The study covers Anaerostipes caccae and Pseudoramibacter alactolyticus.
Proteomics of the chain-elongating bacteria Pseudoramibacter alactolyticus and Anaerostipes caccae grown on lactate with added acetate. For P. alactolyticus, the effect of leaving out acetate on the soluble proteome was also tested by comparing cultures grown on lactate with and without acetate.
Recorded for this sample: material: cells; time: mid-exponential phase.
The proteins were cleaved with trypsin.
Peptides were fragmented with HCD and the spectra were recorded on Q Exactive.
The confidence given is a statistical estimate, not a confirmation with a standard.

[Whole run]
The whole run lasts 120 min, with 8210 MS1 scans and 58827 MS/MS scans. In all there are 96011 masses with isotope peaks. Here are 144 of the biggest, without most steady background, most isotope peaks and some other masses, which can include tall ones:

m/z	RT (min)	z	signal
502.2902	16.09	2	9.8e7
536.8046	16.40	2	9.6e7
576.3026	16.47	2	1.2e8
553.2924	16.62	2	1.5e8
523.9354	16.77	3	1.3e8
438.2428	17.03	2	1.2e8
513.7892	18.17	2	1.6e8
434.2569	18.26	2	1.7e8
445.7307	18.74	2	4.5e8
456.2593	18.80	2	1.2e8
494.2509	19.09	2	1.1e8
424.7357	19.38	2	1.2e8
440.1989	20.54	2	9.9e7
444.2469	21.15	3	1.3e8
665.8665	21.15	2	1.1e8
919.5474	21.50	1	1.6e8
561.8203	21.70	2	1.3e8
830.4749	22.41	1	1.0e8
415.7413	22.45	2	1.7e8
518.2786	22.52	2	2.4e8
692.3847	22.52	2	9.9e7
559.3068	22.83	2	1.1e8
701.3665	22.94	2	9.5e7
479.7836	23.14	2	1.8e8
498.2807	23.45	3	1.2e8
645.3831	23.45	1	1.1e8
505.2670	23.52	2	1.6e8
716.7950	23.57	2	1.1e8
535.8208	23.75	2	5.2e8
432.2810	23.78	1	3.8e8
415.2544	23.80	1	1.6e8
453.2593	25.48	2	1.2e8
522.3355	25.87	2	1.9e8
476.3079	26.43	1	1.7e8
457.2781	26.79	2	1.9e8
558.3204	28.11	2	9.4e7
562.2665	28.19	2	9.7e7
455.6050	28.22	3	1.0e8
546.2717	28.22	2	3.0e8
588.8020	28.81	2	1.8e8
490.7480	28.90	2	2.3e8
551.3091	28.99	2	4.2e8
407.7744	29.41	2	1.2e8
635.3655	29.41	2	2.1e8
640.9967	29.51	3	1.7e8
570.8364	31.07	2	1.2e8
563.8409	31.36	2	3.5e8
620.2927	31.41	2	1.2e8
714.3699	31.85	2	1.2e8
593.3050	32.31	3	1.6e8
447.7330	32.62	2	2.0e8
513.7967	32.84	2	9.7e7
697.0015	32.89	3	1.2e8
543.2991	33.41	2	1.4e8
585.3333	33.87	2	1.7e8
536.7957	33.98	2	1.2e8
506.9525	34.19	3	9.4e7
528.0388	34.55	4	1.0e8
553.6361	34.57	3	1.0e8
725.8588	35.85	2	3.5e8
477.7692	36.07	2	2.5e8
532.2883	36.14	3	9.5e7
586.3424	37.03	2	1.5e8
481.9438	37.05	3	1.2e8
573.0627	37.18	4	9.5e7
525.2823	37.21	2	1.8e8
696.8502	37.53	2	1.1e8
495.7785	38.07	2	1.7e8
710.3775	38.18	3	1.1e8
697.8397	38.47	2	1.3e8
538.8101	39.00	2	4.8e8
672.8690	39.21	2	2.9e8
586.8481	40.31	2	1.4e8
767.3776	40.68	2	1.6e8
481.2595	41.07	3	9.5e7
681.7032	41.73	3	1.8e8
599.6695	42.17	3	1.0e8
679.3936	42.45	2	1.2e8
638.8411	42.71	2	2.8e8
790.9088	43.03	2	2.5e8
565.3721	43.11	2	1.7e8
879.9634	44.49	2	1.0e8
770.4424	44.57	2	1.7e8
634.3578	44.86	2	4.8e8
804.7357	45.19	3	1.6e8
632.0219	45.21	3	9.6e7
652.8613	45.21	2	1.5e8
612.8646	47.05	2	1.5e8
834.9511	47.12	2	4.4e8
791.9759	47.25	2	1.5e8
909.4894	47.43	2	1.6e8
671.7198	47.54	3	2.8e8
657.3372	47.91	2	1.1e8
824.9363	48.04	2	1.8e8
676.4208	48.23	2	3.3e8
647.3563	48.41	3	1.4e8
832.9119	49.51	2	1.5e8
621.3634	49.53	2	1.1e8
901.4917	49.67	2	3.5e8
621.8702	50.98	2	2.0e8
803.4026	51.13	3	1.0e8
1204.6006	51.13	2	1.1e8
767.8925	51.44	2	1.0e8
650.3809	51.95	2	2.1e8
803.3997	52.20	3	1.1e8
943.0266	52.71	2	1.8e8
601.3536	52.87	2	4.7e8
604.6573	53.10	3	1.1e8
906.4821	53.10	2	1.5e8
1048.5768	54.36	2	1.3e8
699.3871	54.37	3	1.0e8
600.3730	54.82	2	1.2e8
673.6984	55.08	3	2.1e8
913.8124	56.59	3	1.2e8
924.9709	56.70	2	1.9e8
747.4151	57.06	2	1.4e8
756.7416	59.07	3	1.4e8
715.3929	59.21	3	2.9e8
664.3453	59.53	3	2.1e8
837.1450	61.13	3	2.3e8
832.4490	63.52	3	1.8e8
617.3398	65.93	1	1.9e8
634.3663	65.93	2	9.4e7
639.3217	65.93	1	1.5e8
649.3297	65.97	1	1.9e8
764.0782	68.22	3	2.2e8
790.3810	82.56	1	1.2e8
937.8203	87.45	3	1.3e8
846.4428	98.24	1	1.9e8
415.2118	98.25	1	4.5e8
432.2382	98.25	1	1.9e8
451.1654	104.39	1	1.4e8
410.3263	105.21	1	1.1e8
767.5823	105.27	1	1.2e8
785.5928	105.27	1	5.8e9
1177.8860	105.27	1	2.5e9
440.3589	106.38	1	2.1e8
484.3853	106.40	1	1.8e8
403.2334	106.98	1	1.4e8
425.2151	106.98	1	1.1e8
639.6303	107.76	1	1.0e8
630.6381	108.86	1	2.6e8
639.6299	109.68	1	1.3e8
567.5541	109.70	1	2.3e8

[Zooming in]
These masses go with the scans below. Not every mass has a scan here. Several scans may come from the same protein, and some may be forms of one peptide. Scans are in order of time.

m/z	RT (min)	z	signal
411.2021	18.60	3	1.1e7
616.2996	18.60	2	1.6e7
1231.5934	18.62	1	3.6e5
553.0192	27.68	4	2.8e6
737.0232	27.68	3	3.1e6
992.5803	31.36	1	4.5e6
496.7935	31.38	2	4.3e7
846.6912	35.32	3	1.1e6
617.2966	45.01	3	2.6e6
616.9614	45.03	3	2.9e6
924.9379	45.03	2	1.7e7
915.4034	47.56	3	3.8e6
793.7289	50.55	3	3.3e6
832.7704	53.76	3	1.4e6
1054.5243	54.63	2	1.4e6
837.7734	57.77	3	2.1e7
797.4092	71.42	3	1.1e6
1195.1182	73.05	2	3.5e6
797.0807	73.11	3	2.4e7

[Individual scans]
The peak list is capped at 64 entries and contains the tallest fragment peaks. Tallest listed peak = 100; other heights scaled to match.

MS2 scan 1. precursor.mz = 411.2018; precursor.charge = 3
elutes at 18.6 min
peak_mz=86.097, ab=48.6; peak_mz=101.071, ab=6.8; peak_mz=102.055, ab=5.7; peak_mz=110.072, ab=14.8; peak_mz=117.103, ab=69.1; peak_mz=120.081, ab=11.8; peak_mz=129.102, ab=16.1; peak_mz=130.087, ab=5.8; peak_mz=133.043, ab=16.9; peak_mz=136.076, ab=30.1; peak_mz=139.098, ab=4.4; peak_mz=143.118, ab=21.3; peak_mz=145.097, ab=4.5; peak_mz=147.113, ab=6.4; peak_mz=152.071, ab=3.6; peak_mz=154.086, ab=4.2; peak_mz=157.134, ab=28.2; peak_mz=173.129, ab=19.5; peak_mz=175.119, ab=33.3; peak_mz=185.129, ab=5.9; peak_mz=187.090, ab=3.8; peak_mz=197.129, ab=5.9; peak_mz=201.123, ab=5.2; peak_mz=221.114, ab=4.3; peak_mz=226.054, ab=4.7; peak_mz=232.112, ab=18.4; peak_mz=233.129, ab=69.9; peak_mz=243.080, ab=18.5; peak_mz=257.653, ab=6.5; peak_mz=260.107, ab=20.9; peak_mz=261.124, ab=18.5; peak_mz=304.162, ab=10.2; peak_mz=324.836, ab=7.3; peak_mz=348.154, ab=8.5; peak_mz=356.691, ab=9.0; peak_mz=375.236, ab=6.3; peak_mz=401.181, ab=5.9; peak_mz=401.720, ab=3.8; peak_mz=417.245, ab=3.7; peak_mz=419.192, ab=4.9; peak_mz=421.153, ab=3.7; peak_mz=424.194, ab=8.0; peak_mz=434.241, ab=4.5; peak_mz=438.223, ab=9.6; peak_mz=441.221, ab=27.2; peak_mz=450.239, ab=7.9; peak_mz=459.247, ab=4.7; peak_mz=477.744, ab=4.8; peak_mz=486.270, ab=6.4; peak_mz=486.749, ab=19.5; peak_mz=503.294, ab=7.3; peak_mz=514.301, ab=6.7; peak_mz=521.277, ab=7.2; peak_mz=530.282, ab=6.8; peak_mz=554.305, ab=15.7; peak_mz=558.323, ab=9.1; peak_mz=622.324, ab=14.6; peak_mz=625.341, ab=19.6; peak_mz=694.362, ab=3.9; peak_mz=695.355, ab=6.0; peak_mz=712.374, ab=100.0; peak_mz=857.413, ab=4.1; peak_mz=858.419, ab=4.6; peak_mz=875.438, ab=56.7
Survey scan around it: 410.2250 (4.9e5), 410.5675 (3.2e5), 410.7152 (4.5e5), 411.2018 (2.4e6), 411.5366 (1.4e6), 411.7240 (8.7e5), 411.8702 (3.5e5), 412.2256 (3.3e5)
Marked peaks:
175.119 y(1) +R
304.162 y(2) +E
441.221 y(3) +H
221.114 y(3)²⁺
554.305 y(4) +I
625.341 y(5) +A
712.374 y(6) +S
356.691 y(6)²⁺
875.438 y(7) +Y
438.223 y(7)²⁺
486.749 y(8)²⁺ +P
324.836 y(8)³⁺
260.107 b(2) +VC[+57.0215]
424.194 y(3)-NH3
694.362 y(6)-H2O
695.355 y(6)-NH3
858.419 y(7)-NH3
477.744 y(8)-H2O²⁺
232.112 a(2)
157.134 internal-AI-CO
185.129 internal-AI
233.129 internal-PY-CO
261.124 internal-PY
348.154 internal-PYS
419.192 internal-PYSA
421.153 internal-C[+57.0215]PY
86.097 immonium L/I
102.055 immonium E
110.072 immonium H
133.043 immonium C(cam)
136.076 immonium Y
Best match: VC[+57.0215]PYSAIHER (confidence 99%)
Source protein: 4Fe-4S binding domain protein (ANACAC_03651, B0MJ46, Anaerostipes caccae)

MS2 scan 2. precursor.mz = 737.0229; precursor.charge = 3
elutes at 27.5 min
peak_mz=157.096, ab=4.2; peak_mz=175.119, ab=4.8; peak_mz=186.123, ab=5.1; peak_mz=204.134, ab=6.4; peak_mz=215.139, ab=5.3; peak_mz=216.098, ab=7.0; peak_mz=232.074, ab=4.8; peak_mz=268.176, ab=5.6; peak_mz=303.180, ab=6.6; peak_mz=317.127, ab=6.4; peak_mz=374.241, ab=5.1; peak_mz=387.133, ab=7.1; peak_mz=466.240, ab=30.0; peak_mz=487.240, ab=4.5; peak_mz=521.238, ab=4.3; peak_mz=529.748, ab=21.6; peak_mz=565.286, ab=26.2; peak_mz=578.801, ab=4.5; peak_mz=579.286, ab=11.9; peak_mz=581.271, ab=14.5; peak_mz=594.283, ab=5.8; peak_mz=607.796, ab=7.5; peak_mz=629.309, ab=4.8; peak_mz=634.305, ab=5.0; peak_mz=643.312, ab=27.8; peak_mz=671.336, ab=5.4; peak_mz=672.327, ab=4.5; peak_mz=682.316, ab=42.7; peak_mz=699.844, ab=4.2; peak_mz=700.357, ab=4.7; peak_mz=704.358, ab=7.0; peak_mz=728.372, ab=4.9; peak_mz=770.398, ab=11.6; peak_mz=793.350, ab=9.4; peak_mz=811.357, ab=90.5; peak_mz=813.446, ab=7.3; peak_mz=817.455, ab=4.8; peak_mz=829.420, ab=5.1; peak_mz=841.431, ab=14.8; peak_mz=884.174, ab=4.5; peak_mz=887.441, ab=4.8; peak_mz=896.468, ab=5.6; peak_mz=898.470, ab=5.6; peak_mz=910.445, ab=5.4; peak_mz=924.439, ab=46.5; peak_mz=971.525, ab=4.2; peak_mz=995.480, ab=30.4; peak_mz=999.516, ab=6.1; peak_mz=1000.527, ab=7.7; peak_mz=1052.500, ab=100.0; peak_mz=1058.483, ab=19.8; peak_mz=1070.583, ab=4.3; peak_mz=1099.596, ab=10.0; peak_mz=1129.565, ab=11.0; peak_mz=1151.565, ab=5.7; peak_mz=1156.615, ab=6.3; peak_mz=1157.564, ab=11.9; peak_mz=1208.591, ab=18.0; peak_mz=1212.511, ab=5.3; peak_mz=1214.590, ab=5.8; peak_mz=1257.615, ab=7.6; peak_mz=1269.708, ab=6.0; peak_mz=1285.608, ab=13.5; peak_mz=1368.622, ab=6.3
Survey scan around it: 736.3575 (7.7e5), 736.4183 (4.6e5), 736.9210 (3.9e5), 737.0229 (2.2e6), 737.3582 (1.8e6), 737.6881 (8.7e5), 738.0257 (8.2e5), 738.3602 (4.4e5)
Marked peaks:
175.119 y(1) +R
303.180 y(3) +AG
466.240 y(4) +Y
581.271 y(5) +D
682.316 y(6) +T
811.357 y(7) +E
924.439 y(8) +I
995.480 y(9) +A
1052.500 y(10) +G
1151.565 y(11) +V
1208.591 y(12) +G
1368.622 y(13) +C[+57.0215]
671.336 b(5)
770.398 b(6) +V
841.431 b(7) +A
1058.483 b(9) +C[+57.0215]G
529.748 b(9)²⁺
1157.564 b(10) +V
579.286 b(10)²⁺
1214.590 b(11) +G
607.796 b(11)²⁺
1285.608 b(12) +A
643.312 b(12)²⁺
699.844 b(13)²⁺ +I
793.350 y(7)-H2O
268.176 b(2)-NH3
521.238 b(9)-NH3²⁺
634.305 b(12)-H2O²⁺
813.446 a(7)
1129.565 a(10)
1257.615 a(12)
157.096 internal-GV
232.074 internal-AC[+57.0215]
317.127 internal-C[+57.0215]GV
387.133 internal-PC[+57.0215]E
Best match: KRPC[+57.0215]EVAC[+57.0215]GVGAIETDYAGR (confidence 99%)
Source protein: 4Fe-4S binding domain protein (ANACAC_03651, B0MJ46, Anaerostipes caccae)

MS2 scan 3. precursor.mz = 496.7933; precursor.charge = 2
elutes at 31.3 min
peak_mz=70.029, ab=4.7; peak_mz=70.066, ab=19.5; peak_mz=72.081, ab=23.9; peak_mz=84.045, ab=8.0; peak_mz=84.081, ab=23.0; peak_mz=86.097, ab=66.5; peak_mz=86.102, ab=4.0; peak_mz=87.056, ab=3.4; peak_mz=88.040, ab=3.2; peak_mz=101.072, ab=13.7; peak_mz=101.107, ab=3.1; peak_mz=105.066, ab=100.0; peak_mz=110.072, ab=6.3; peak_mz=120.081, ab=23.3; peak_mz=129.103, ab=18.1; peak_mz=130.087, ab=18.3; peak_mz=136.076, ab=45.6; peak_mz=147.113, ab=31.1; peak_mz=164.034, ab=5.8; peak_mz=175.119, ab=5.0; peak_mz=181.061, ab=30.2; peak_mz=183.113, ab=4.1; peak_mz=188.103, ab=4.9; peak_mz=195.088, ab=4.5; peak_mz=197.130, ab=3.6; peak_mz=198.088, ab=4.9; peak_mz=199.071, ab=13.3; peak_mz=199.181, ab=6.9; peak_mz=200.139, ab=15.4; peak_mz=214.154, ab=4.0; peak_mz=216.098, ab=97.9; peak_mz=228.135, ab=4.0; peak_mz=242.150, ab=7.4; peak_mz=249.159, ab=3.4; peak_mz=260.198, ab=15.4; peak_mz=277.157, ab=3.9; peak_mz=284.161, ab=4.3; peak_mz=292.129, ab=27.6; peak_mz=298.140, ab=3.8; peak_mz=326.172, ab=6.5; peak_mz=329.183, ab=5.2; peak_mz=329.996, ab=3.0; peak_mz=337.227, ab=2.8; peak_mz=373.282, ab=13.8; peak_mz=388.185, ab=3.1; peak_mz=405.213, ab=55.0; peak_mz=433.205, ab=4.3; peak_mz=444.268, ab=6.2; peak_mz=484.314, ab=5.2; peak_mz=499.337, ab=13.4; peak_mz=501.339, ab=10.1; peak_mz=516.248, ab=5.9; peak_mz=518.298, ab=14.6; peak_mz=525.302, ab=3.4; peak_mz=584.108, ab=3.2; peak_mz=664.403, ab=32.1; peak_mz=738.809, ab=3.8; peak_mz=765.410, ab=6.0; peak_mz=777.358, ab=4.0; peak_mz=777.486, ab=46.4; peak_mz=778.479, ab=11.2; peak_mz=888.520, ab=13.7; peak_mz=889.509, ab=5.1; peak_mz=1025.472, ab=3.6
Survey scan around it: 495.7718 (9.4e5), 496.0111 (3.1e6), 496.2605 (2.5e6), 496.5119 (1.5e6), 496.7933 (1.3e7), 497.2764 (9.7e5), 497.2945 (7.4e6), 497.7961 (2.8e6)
Marked peaks:
147.113 y(1) +K
260.198 y(2) +I
373.282 y(3) +L
501.339 y(4) +Q
664.403 y(5) +Y
777.486 y(6) +I
216.098 b(2) +SQ
329.183 b(3) +I
129.103 y(1)-H2O
130.087 y(1)-NH3
484.314 y(4)-NH3
888.520 y(7)-NH3
198.088 b(2)-H2O
199.071 b(2)-NH3
188.103 a(2)
214.154 internal-QI-CO
242.150 internal-QI
249.159 internal-IY-CO
277.157 internal-IY
292.129 internal-YQ
405.213 internal-QIY
518.298 internal-IYQL
84.045 immonium Q-NH3
84.081 immonium K-NH3
86.097 immonium L/I
101.072 immonium Q
101.107 immonium K
136.076 immonium Y
Best match: SQIYQLIK (confidence 99%)
Source protein: 4Fe-4S binding domain protein (ANACAC_03651, B0MJ46, Anaerostipes caccae)

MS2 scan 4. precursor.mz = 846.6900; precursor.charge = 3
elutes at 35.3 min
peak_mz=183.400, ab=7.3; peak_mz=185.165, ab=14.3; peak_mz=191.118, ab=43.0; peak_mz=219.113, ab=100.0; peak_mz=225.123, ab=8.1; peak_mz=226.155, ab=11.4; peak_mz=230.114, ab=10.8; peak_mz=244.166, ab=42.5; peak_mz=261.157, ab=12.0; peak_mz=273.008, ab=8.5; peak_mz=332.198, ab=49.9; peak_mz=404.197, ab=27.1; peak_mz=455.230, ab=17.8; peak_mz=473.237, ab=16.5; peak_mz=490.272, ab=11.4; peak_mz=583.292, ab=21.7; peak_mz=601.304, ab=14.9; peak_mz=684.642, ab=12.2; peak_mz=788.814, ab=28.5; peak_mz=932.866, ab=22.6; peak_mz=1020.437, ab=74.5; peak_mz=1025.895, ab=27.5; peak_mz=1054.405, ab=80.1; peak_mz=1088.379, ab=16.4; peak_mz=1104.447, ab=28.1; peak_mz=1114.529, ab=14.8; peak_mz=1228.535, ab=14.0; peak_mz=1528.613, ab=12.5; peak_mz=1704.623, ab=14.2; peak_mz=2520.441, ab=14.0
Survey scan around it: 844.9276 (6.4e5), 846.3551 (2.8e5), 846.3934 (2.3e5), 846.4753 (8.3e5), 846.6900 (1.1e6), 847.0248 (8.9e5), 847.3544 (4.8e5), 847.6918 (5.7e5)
Marked peaks:
244.166 y(2) +PK
404.197 y(3) +C[+57.0215]
1020.437 y(8)
1228.535 y(10) +AH
788.814 y(13)²⁺ +GC[+57.0215]M
932.866 y(15)²⁺ +C[+57.0215]Q
1025.895 y(17)²⁺ +GE
1054.405 y(18)²⁺ +G
219.113 b(2) +AF
332.198 b(3) +I
226.155 y(2)-H2O
191.118 a(2)
Best match: AFIVGGEC[+57.0215]QGC[+57.0215]MAHPC[+57.0215]MEVC[+57.0215]PK (confidence 90%)
Source protein: 4Fe-4S binding domain protein (ANACAC_03651, B0MJ46, Anaerostipes caccae)

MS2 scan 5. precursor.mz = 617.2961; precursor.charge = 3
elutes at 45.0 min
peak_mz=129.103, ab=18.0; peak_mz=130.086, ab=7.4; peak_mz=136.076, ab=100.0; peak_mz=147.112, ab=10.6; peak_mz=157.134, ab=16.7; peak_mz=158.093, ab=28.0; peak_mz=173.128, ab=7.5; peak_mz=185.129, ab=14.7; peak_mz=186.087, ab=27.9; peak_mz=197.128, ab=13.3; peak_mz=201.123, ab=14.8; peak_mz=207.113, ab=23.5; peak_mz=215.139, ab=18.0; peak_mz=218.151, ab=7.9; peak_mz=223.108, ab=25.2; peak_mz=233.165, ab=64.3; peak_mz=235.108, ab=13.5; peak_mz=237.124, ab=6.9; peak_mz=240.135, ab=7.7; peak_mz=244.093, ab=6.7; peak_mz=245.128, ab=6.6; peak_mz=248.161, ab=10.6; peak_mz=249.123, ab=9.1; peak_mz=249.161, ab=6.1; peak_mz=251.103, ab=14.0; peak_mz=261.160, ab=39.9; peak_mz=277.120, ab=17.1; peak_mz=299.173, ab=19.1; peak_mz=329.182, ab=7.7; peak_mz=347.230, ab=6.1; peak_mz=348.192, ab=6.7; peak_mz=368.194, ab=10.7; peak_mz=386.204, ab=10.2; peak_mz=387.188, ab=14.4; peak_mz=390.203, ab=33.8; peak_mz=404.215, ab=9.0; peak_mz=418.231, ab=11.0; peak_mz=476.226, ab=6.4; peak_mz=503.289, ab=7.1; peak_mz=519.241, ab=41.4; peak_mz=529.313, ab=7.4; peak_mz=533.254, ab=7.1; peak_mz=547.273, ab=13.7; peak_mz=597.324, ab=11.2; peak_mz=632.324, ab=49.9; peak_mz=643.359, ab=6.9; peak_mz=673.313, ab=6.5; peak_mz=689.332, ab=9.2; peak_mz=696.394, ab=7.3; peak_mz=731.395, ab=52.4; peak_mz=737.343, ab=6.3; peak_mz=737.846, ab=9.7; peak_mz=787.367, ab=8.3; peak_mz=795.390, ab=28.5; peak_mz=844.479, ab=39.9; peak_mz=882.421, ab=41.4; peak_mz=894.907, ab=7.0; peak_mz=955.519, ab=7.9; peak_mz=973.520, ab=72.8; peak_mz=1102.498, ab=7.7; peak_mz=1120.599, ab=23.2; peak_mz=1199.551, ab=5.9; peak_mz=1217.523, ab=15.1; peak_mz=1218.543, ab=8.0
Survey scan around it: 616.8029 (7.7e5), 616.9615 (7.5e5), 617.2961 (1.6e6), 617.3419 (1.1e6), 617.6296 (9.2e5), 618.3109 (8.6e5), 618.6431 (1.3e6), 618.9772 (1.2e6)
Marked peaks:
147.112 y(1) +K
404.215 y(3) +QE
519.241 y(4) +D
632.324 y(5) +I
795.390 y(6) +Y
882.421 y(7) +S
1102.498 y(9) +GY
186.087 b(2) +NA
299.173 b(3) +I
386.204 b(4) +S
129.103 y(1)-H2O
130.086 y(1)-NH3
387.188 y(3)-NH3
368.194 b(4)-H2O
787.367 b(8)-NH3
1199.551 b(11)-H2O
158.093 a(2)
348.192 internal-ISF
136.076 immonium Y
Best match: NAISFVDGYSYIDQEK picked at isotope +1 (confidence 99%)
Source protein: 4Fe-4S binding domain protein (ANACAC_03651, B0MJ46, Anaerostipes caccae)

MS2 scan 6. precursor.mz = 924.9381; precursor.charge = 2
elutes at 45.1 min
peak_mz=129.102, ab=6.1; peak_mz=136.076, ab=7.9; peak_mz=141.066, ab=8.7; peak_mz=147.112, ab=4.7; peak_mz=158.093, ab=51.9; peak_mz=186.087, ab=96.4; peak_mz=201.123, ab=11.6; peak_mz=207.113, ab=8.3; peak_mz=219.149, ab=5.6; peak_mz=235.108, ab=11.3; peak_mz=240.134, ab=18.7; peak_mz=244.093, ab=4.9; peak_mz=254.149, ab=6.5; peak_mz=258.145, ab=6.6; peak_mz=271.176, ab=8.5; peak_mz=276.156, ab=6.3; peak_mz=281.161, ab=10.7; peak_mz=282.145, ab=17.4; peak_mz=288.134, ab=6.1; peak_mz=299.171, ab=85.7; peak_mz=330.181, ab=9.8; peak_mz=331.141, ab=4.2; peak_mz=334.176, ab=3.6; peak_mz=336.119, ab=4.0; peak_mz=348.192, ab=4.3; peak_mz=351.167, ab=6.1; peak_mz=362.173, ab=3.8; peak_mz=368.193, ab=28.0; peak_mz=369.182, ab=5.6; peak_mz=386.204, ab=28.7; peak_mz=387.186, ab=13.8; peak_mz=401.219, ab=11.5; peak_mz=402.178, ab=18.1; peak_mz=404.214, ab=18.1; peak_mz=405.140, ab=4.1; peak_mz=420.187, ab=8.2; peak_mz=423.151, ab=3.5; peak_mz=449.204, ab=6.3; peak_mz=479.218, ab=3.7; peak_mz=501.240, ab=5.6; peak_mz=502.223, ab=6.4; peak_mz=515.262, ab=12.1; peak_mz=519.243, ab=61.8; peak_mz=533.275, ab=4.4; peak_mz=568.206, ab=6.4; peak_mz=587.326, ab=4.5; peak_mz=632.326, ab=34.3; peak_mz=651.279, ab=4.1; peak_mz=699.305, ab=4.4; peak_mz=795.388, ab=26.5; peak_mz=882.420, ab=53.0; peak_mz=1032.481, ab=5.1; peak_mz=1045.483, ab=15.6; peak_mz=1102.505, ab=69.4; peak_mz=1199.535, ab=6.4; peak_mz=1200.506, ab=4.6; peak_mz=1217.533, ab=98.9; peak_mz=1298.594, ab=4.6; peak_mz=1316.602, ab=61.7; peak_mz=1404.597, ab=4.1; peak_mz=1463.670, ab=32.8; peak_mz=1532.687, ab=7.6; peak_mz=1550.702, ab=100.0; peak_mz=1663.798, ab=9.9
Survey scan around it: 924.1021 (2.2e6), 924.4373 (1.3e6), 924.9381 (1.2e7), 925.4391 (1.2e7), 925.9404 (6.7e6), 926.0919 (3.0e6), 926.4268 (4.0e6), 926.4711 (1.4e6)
Marked peaks:
147.112 y(1) +K
276.156 y(2) +E
404.214 y(3) +Q
519.243 y(4) +D
632.326 y(5) +I
795.388 y(6) +Y
882.420 y(7) +S
1045.483 y(8) +Y
1102.505 y(9) +G
1316.602 y(11) +VD
1463.670 y(12) +F
1550.702 y(13) +S
1663.798 y(14) +I
186.087 b(2) +NA
299.171 b(3) +I
386.204 b(4) +S
533.275 b(5) +F
129.102 y(1)-H2O
258.145 y(2)-H2O
387.186 y(3)-NH3
1298.594 y(11)-H2O
1532.687 y(13)-H2O
281.161 b(3)-H2O
282.145 b(3)-NH3
368.193 b(4)-H2O
515.262 b(5)-H2O
1199.535 b(11)-H2O
158.093 a(2)
271.176 a(3)
201.123 internal-IS
207.113 internal-SF-CO
235.108 internal-SF
244.093 internal-DQ
330.181 internal-ISF-H2O
334.176 internal-SFV
336.119 internal-DGY
348.192 internal-ISF
362.173 internal-FVD
423.151 internal-DGYS
449.204 internal-SFVD
136.076 immonium Y
Best match: NAISFVDGYSYIDQEK (confidence 99%)
Source protein: 4Fe-4S binding domain protein (ANACAC_03651, B0MJ46, Anaerostipes caccae)

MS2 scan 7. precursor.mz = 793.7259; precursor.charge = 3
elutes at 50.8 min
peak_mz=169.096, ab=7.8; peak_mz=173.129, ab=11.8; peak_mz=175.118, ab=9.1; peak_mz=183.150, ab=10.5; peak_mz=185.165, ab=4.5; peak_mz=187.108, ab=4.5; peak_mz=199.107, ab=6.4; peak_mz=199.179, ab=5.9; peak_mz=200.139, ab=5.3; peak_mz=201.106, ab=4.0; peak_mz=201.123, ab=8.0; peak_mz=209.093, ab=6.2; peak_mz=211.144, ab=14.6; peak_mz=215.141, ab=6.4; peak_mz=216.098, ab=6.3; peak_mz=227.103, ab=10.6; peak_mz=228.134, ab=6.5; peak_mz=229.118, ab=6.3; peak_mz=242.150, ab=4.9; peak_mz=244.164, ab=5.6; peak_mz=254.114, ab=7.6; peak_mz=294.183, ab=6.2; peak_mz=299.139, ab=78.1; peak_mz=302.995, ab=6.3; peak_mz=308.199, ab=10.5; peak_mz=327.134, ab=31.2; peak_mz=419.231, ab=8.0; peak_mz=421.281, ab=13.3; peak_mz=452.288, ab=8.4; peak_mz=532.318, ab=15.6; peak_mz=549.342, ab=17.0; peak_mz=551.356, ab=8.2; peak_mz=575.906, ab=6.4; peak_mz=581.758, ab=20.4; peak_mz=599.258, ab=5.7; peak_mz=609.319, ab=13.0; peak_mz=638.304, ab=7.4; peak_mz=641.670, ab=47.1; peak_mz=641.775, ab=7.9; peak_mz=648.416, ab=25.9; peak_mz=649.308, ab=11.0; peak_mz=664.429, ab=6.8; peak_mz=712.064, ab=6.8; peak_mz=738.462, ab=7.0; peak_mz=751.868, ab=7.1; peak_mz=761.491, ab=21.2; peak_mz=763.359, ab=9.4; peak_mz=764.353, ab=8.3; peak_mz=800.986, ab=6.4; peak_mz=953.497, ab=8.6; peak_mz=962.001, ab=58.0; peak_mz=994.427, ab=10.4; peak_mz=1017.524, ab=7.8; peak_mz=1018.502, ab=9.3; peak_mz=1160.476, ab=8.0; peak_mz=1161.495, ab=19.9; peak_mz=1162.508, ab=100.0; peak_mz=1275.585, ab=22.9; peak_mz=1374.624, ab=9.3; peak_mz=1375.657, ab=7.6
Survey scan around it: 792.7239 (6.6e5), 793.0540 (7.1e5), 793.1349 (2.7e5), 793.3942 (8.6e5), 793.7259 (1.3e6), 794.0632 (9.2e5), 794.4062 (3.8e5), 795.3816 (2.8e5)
Marked peaks:
175.118 y(1) +R
649.308 y(5)
994.427 y(8) +AC[+57.0215]N
1162.508 y(10) +PA
581.758 y(10)²⁺
1275.585 y(11) +I
638.304 y(11)²⁺
751.868 y(13)²⁺ +QV
962.001 y(17)²⁺
641.670 y(17)³⁺
327.134 b(2) +YY
763.359 b(6)
953.497 y(17)-NH3²⁺
1017.524 y(18)-H2O²⁺
299.139 a(2)
169.096 internal-PA
183.150 internal-PL-CO
199.107 internal-EP-CO
200.139 internal-QV-CO
209.093 internal-EP-H2O
211.144 internal-PL
227.103 internal-EP
228.134 internal-QV
242.150 internal-LQ
308.199 internal-PPL
421.281 internal-PPLL
452.288 internal-PLLQ
549.342 internal-PPLLQ
551.356 internal-PLLQV
Best match: YYEPPLLQVIPAAC[+57.0215]NAC[+57.0215]KDR picked at isotope +1 (confidence 90%)
Source protein: 4Fe-4S binding domain protein (ANACAC_03651, B0MJ46, Anaerostipes caccae)

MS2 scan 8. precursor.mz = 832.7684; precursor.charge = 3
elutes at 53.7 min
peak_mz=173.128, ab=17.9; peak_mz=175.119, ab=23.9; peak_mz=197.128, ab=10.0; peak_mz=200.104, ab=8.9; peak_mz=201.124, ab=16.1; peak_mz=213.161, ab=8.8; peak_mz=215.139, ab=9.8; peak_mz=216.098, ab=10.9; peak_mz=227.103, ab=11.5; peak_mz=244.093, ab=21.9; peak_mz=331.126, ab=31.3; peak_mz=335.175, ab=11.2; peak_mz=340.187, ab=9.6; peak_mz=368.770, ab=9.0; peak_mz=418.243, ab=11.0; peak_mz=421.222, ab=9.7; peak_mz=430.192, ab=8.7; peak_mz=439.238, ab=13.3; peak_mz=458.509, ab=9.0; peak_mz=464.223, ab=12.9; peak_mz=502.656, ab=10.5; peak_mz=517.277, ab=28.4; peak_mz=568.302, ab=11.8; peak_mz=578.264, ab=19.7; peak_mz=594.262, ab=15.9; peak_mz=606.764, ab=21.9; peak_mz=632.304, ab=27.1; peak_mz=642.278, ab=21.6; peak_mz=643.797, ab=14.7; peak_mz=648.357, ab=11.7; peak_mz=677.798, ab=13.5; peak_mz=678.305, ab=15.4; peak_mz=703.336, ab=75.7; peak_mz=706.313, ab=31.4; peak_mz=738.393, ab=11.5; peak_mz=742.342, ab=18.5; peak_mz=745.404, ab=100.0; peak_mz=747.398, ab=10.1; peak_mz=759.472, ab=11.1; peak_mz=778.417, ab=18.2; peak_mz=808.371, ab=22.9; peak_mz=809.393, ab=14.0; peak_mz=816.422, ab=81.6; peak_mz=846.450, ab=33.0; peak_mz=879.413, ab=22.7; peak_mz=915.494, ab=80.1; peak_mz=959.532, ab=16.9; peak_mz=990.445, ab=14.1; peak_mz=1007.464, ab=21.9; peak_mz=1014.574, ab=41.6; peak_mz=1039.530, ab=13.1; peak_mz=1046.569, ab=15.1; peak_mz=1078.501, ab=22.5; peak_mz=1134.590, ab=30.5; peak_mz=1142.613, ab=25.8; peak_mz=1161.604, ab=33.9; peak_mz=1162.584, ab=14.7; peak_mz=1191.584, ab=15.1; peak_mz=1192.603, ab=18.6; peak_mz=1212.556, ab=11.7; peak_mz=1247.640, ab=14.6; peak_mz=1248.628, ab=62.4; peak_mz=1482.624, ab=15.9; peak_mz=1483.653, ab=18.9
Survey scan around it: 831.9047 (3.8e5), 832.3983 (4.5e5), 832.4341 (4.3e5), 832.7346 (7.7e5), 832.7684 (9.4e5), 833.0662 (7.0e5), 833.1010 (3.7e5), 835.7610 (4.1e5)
Marked peaks:
175.119 y(1) +R
418.243 y(4) +ATA
648.357 y(6) +MV
745.404 y(7) +P
846.450 y(8) +T
959.532 y(9) +L
1046.569 y(10) +S
1161.604 y(11) +N[+0.9840]
1248.628 y(12) +S
439.238 b(3) +KYF
778.417 b(6) +PEL
1134.590 b(9) +IDQ
1039.530 b(18)²⁺
421.222 b(3)-H2O
816.422 b(14)-H2O²⁺
340.187 internal-PEL
568.302 internal-PELID
Best match: KYFPELIDQISN[+0.9840]SLTPMVATAR picked at isotope +1 (confidence 90%)
Source protein: 4Fe-4S binding domain protein (ANACAC_03651, B0MJ46, Anaerostipes caccae)

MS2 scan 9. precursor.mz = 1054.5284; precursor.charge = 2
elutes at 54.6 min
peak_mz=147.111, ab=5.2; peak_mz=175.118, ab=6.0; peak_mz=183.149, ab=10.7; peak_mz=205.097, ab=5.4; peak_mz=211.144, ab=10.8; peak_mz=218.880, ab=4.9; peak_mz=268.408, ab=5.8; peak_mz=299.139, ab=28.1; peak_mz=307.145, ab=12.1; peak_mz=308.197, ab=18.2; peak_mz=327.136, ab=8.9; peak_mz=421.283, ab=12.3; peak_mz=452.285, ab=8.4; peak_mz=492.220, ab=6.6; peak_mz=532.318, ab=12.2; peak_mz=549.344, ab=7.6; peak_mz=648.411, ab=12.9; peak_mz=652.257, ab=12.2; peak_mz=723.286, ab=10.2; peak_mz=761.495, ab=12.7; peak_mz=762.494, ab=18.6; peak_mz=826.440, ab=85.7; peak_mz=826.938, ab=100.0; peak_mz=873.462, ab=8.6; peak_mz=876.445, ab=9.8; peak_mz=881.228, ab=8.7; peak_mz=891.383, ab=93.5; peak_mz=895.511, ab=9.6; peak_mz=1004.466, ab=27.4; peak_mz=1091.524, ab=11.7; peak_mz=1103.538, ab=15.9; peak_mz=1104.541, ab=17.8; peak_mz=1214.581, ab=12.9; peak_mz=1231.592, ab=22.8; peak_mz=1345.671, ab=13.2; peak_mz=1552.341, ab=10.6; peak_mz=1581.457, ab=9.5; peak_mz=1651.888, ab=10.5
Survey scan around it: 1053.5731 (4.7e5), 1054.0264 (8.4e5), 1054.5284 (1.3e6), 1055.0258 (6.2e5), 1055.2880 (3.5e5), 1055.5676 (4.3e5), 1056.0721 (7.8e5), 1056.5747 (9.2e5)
Marked peaks:
147.111 y(1) +K
307.145 y(2) +C[+57.0215]
492.220 y(4) +NA
652.257 y(5) +C[+57.0215]
723.286 y(6) +A
891.383 y(8) +PA
1004.466 y(9) +I
1103.538 y(10) +V
1231.592 y(11) +Q
1651.888 y(15)
826.440 y(15)²⁺
327.136 b(2) +YY
876.445 b(7)
1214.581 y(11)-NH3
299.139 a(2)
183.149 internal-PL-CO
211.144 internal-PL
308.197 internal-PPL
421.283 internal-PPLL
452.285 internal-PLLQ
549.344 internal-PPLLQ
648.411 internal-PPLLQV
826.938 y(15)²⁺ 13C
1104.541 y(10) 13C
Best match: YYEPPLLQVIPAAC[+57.0215]NAC[+57.0215]K picked at isotope +1 (confidence 99%)
Source protein: 4Fe-4S binding domain protein (ANACAC_03651, B0MJ46, Anaerostipes caccae)

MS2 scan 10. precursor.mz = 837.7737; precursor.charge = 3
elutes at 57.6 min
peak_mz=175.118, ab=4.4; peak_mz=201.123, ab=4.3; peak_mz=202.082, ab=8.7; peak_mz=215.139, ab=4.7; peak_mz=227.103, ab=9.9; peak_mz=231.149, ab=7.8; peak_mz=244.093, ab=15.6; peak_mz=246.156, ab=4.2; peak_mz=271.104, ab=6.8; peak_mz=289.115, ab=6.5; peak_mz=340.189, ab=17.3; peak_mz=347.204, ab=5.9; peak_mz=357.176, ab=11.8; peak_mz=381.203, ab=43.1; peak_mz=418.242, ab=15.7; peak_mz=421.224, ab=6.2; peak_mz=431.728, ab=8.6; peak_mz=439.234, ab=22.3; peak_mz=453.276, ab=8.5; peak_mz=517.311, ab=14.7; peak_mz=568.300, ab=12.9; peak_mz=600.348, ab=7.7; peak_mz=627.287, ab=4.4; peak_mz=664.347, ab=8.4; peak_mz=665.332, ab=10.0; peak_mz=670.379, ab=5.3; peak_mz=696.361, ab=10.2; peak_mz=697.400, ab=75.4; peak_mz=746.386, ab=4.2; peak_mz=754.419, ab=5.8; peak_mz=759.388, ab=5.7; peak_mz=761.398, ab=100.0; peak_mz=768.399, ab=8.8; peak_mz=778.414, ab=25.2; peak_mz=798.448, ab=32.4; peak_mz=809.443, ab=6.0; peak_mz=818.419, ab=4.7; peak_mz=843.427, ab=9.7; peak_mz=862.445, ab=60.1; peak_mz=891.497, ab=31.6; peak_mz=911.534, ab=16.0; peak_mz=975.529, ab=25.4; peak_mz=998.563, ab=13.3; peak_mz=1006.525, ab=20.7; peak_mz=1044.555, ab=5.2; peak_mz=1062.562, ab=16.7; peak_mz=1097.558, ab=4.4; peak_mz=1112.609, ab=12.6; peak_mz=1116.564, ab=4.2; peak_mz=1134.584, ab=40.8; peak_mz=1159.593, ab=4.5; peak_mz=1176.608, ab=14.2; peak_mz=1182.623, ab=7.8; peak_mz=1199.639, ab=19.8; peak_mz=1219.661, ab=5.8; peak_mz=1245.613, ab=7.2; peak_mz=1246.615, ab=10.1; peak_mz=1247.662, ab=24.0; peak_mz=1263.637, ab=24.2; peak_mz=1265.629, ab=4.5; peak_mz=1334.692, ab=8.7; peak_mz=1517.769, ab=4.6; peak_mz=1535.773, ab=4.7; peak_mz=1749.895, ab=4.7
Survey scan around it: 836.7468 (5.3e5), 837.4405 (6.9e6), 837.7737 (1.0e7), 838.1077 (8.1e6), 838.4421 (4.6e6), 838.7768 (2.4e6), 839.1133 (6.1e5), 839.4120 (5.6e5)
Marked peaks:
175.118 y(1) +R
246.156 y(2) +A
347.204 y(3) +T
418.242 y(4) +A
517.311 y(5) +V
664.347 y(6) +M[+15.9949]
761.398 y(7) +P
381.203 y(7)²⁺
862.445 y(8) +T
431.728 y(8)²⁺
975.529 y(9) +L
1062.562 y(10) +S
1176.608 y(11) +N
1263.637 y(12) +S
439.234 b(3) +KYF
665.332 b(5) +PE
778.414 b(6) +L
891.497 b(7) +I
1006.525 b(8) +D
1134.584 b(9) +Q
1247.662 b(10) +I
1334.692 b(11) +S
1535.773 b(13) +NS
1749.895 b(15) +LT
600.348 y(6)-CH4SO
697.400 y(7)-CH4SO
798.448 y(8)-CH4SO
911.534 y(9)-CH4SO
998.563 y(10)-CH4SO
1044.555 y(10)-H2O
1112.609 y(11)-CH4SO
1199.639 y(12)-CH4SO
1246.615 y(12)-NH3
421.224 b(3)-H2O
1116.564 b(9)-H2O
1517.769 b(13)-H2O
759.388 b(13)-H2O²⁺
201.123 internal-IS
202.082 internal-SN
215.139 internal-LT
227.103 internal-PE
244.093 internal-DQ
271.104 internal-SNS-H2O
289.115 internal-SNS
340.189 internal-PEL
357.176 internal-IDQ
568.300 internal-PELID
696.361 internal-PELIDQ
Best match: KYFPELIDQISNSLTPM[+15.9949]VATAR picked at isotope +1 (confidence 98%)
Source protein: 4Fe-4S binding domain protein (ANACAC_03651, B0MJ46, Anaerostipes caccae)

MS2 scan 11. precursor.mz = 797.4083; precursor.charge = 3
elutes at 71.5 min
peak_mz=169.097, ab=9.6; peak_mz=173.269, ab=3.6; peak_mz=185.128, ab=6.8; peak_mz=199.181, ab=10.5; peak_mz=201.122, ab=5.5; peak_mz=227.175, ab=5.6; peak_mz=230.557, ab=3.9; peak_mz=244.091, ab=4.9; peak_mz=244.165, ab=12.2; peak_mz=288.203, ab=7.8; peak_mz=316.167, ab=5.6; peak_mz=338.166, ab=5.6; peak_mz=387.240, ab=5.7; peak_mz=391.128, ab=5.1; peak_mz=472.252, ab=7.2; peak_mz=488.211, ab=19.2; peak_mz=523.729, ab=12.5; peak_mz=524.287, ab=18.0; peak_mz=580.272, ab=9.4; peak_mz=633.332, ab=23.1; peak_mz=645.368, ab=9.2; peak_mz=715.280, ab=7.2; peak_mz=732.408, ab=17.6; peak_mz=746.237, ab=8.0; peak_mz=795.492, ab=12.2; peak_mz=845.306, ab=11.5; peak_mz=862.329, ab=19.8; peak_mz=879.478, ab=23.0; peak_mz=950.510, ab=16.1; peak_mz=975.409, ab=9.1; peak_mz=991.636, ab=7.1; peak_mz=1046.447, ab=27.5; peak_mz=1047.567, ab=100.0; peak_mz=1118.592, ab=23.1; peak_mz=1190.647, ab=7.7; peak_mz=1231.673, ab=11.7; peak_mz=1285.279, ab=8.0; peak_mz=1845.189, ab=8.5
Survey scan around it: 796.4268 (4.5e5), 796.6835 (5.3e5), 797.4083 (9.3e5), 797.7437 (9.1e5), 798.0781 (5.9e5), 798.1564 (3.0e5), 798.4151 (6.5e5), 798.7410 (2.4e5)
Marked peaks:
244.165 y(2) +PK
633.332 y(6)
732.408 y(7) +V
879.478 y(8) +F
950.510 y(9) +A
1047.567 y(10) +P
524.287 y(10)²⁺
1118.592 y(11) +A
1231.673 y(12) +L
862.329 b(8)
975.409 b(9) +I
1046.447 b(10) +A
746.237 b(7)-NH3
845.306 b(8)-NH3
169.097 internal-AP
185.128 internal-IA
199.181 internal-IL-CO
227.175 internal-IL
244.091 internal-NE
316.167 internal-PAF
Best match: AM[+15.9949]N[+0.9840]EGNEVIAILAPAFVGQFGPK (confidence 55%) / AM[+15.9949]NEGN[+0.9840]EVIAILAPAFVGQFGPK (confidence 35%)
These differ only in where the modification sits.
Source protein: 4Fe-4S binding domain protein (ANACAC_03651, B0MJ46, Anaerostipes caccae)

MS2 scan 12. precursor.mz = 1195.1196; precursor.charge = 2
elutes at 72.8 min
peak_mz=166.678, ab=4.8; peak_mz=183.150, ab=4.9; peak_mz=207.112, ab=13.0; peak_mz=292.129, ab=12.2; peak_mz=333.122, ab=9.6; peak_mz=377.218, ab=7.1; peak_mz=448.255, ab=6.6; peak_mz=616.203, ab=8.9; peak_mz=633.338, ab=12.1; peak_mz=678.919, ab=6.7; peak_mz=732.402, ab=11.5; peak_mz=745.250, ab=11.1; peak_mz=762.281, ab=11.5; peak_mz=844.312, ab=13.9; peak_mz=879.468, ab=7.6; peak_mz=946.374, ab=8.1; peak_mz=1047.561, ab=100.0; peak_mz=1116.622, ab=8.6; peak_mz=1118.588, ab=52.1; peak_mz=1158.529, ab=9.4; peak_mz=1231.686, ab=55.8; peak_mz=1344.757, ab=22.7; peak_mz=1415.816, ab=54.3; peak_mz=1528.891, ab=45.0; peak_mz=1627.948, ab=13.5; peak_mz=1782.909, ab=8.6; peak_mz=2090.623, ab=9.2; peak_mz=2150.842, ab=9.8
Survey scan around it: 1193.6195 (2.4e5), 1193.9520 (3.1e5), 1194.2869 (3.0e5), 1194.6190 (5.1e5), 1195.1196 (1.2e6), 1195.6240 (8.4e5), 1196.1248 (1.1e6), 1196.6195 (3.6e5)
Marked peaks:
448.255 y(4)
633.338 y(6) +GQ
732.402 y(7) +V
879.468 y(8) +F
1047.561 y(10) +PA
1118.588 y(11) +A
1231.686 y(12) +L
1344.757 y(13) +I
1415.816 y(14) +A
1528.891 y(15) +I
1627.948 y(16) +V
333.122 b(3) +AM[+15.9949]N
762.281 b(7)
1158.529 b(11)
616.203 b(6)-NH3
745.250 b(7)-NH3
844.312 b(8)-NH3
Best match: AM[+15.9949]NEGNEVIAILAPAFVGQFGPK (confidence 99%)
Source protein: 4Fe-4S binding domain protein (ANACAC_03651, B0MJ46, Anaerostipes caccae)

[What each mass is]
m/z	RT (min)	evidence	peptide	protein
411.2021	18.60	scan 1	VC[+57.0215]PYSAIHER	4Fe-4S binding domain protein (B0MJ46)
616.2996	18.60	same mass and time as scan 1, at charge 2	VC[+57.0215]PYSAIHER	4Fe-4S binding domain protein (B0MJ46)
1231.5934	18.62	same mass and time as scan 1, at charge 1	VC[+57.0215]PYSAIHER	4Fe-4S binding domain protein (B0MJ46)
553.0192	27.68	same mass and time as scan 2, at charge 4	KRPC[+57.0215]EVAC[+57.0215]GVGAIETDYAGR	4Fe-4S binding domain protein (B0MJ46)
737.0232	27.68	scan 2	KRPC[+57.0215]EVAC[+57.0215]GVGAIETDYAGR	4Fe-4S binding domain protein (B0MJ46)
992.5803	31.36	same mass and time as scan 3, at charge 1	SQIYQLIK	4Fe-4S binding domain protein (B0MJ46)
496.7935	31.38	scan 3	SQIYQLIK	4Fe-4S binding domain protein (B0MJ46)
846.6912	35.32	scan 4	AFIVGGEC[+57.0215]QGC[+57.0215]MAHPC[+57.0215]MEVC[+57.0215]PK	4Fe-4S binding domain protein (B0MJ46)
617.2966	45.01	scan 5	NAISFVDGYSYIDQEK picked at isotope +1	4Fe-4S binding domain protein (B0MJ46)
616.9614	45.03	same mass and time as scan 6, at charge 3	NAISFVDGYSYIDQEK	4Fe-4S binding domain protein (B0MJ46)
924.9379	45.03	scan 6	NAISFVDGYSYIDQEK	4Fe-4S binding domain protein (B0MJ46)
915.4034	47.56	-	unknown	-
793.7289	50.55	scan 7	YYEPPLLQVIPAAC[+57.0215]NAC[+57.0215]KDR picked at isotope +1	4Fe-4S binding domain protein (B0MJ46)
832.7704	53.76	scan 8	KYFPELIDQISN[+0.9840]SLTPMVATAR picked at isotope +1	4Fe-4S binding domain protein (B0MJ46)
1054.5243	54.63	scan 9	YYEPPLLQVIPAAC[+57.0215]NAC[+57.0215]K picked at isotope +1	4Fe-4S binding domain protein (B0MJ46)
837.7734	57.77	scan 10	KYFPELIDQISNSLTPM[+15.9949]VATAR picked at isotope +1	4Fe-4S binding domain protein (B0MJ46)
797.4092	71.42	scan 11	AM[+15.9949]N[+0.9840]EGNEVIAILAPAFVGQFGPK (site uncertain)	4Fe-4S binding domain protein (B0MJ46)
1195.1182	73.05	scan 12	AM[+15.9949]NEGNEVIAILAPAFVGQFGPK	4Fe-4S binding domain protein (B0MJ46)
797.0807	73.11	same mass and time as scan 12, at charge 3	AM[+15.9949]NEGNEVIAILAPAFVGQFGPK	4Fe-4S binding domain protein (B0MJ46)

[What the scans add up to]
- Scans 1, 2, 3, 4, 5, 6, 7, 8, 9, 10, 11 and 12: 9 peptides of 4Fe-4S binding domain protein (ANACAC_03651, B0MJ46, Anaerostipes caccae). These scans cover residues 92-149, 159-188, 215-245 and 307-328 of its 495 residues.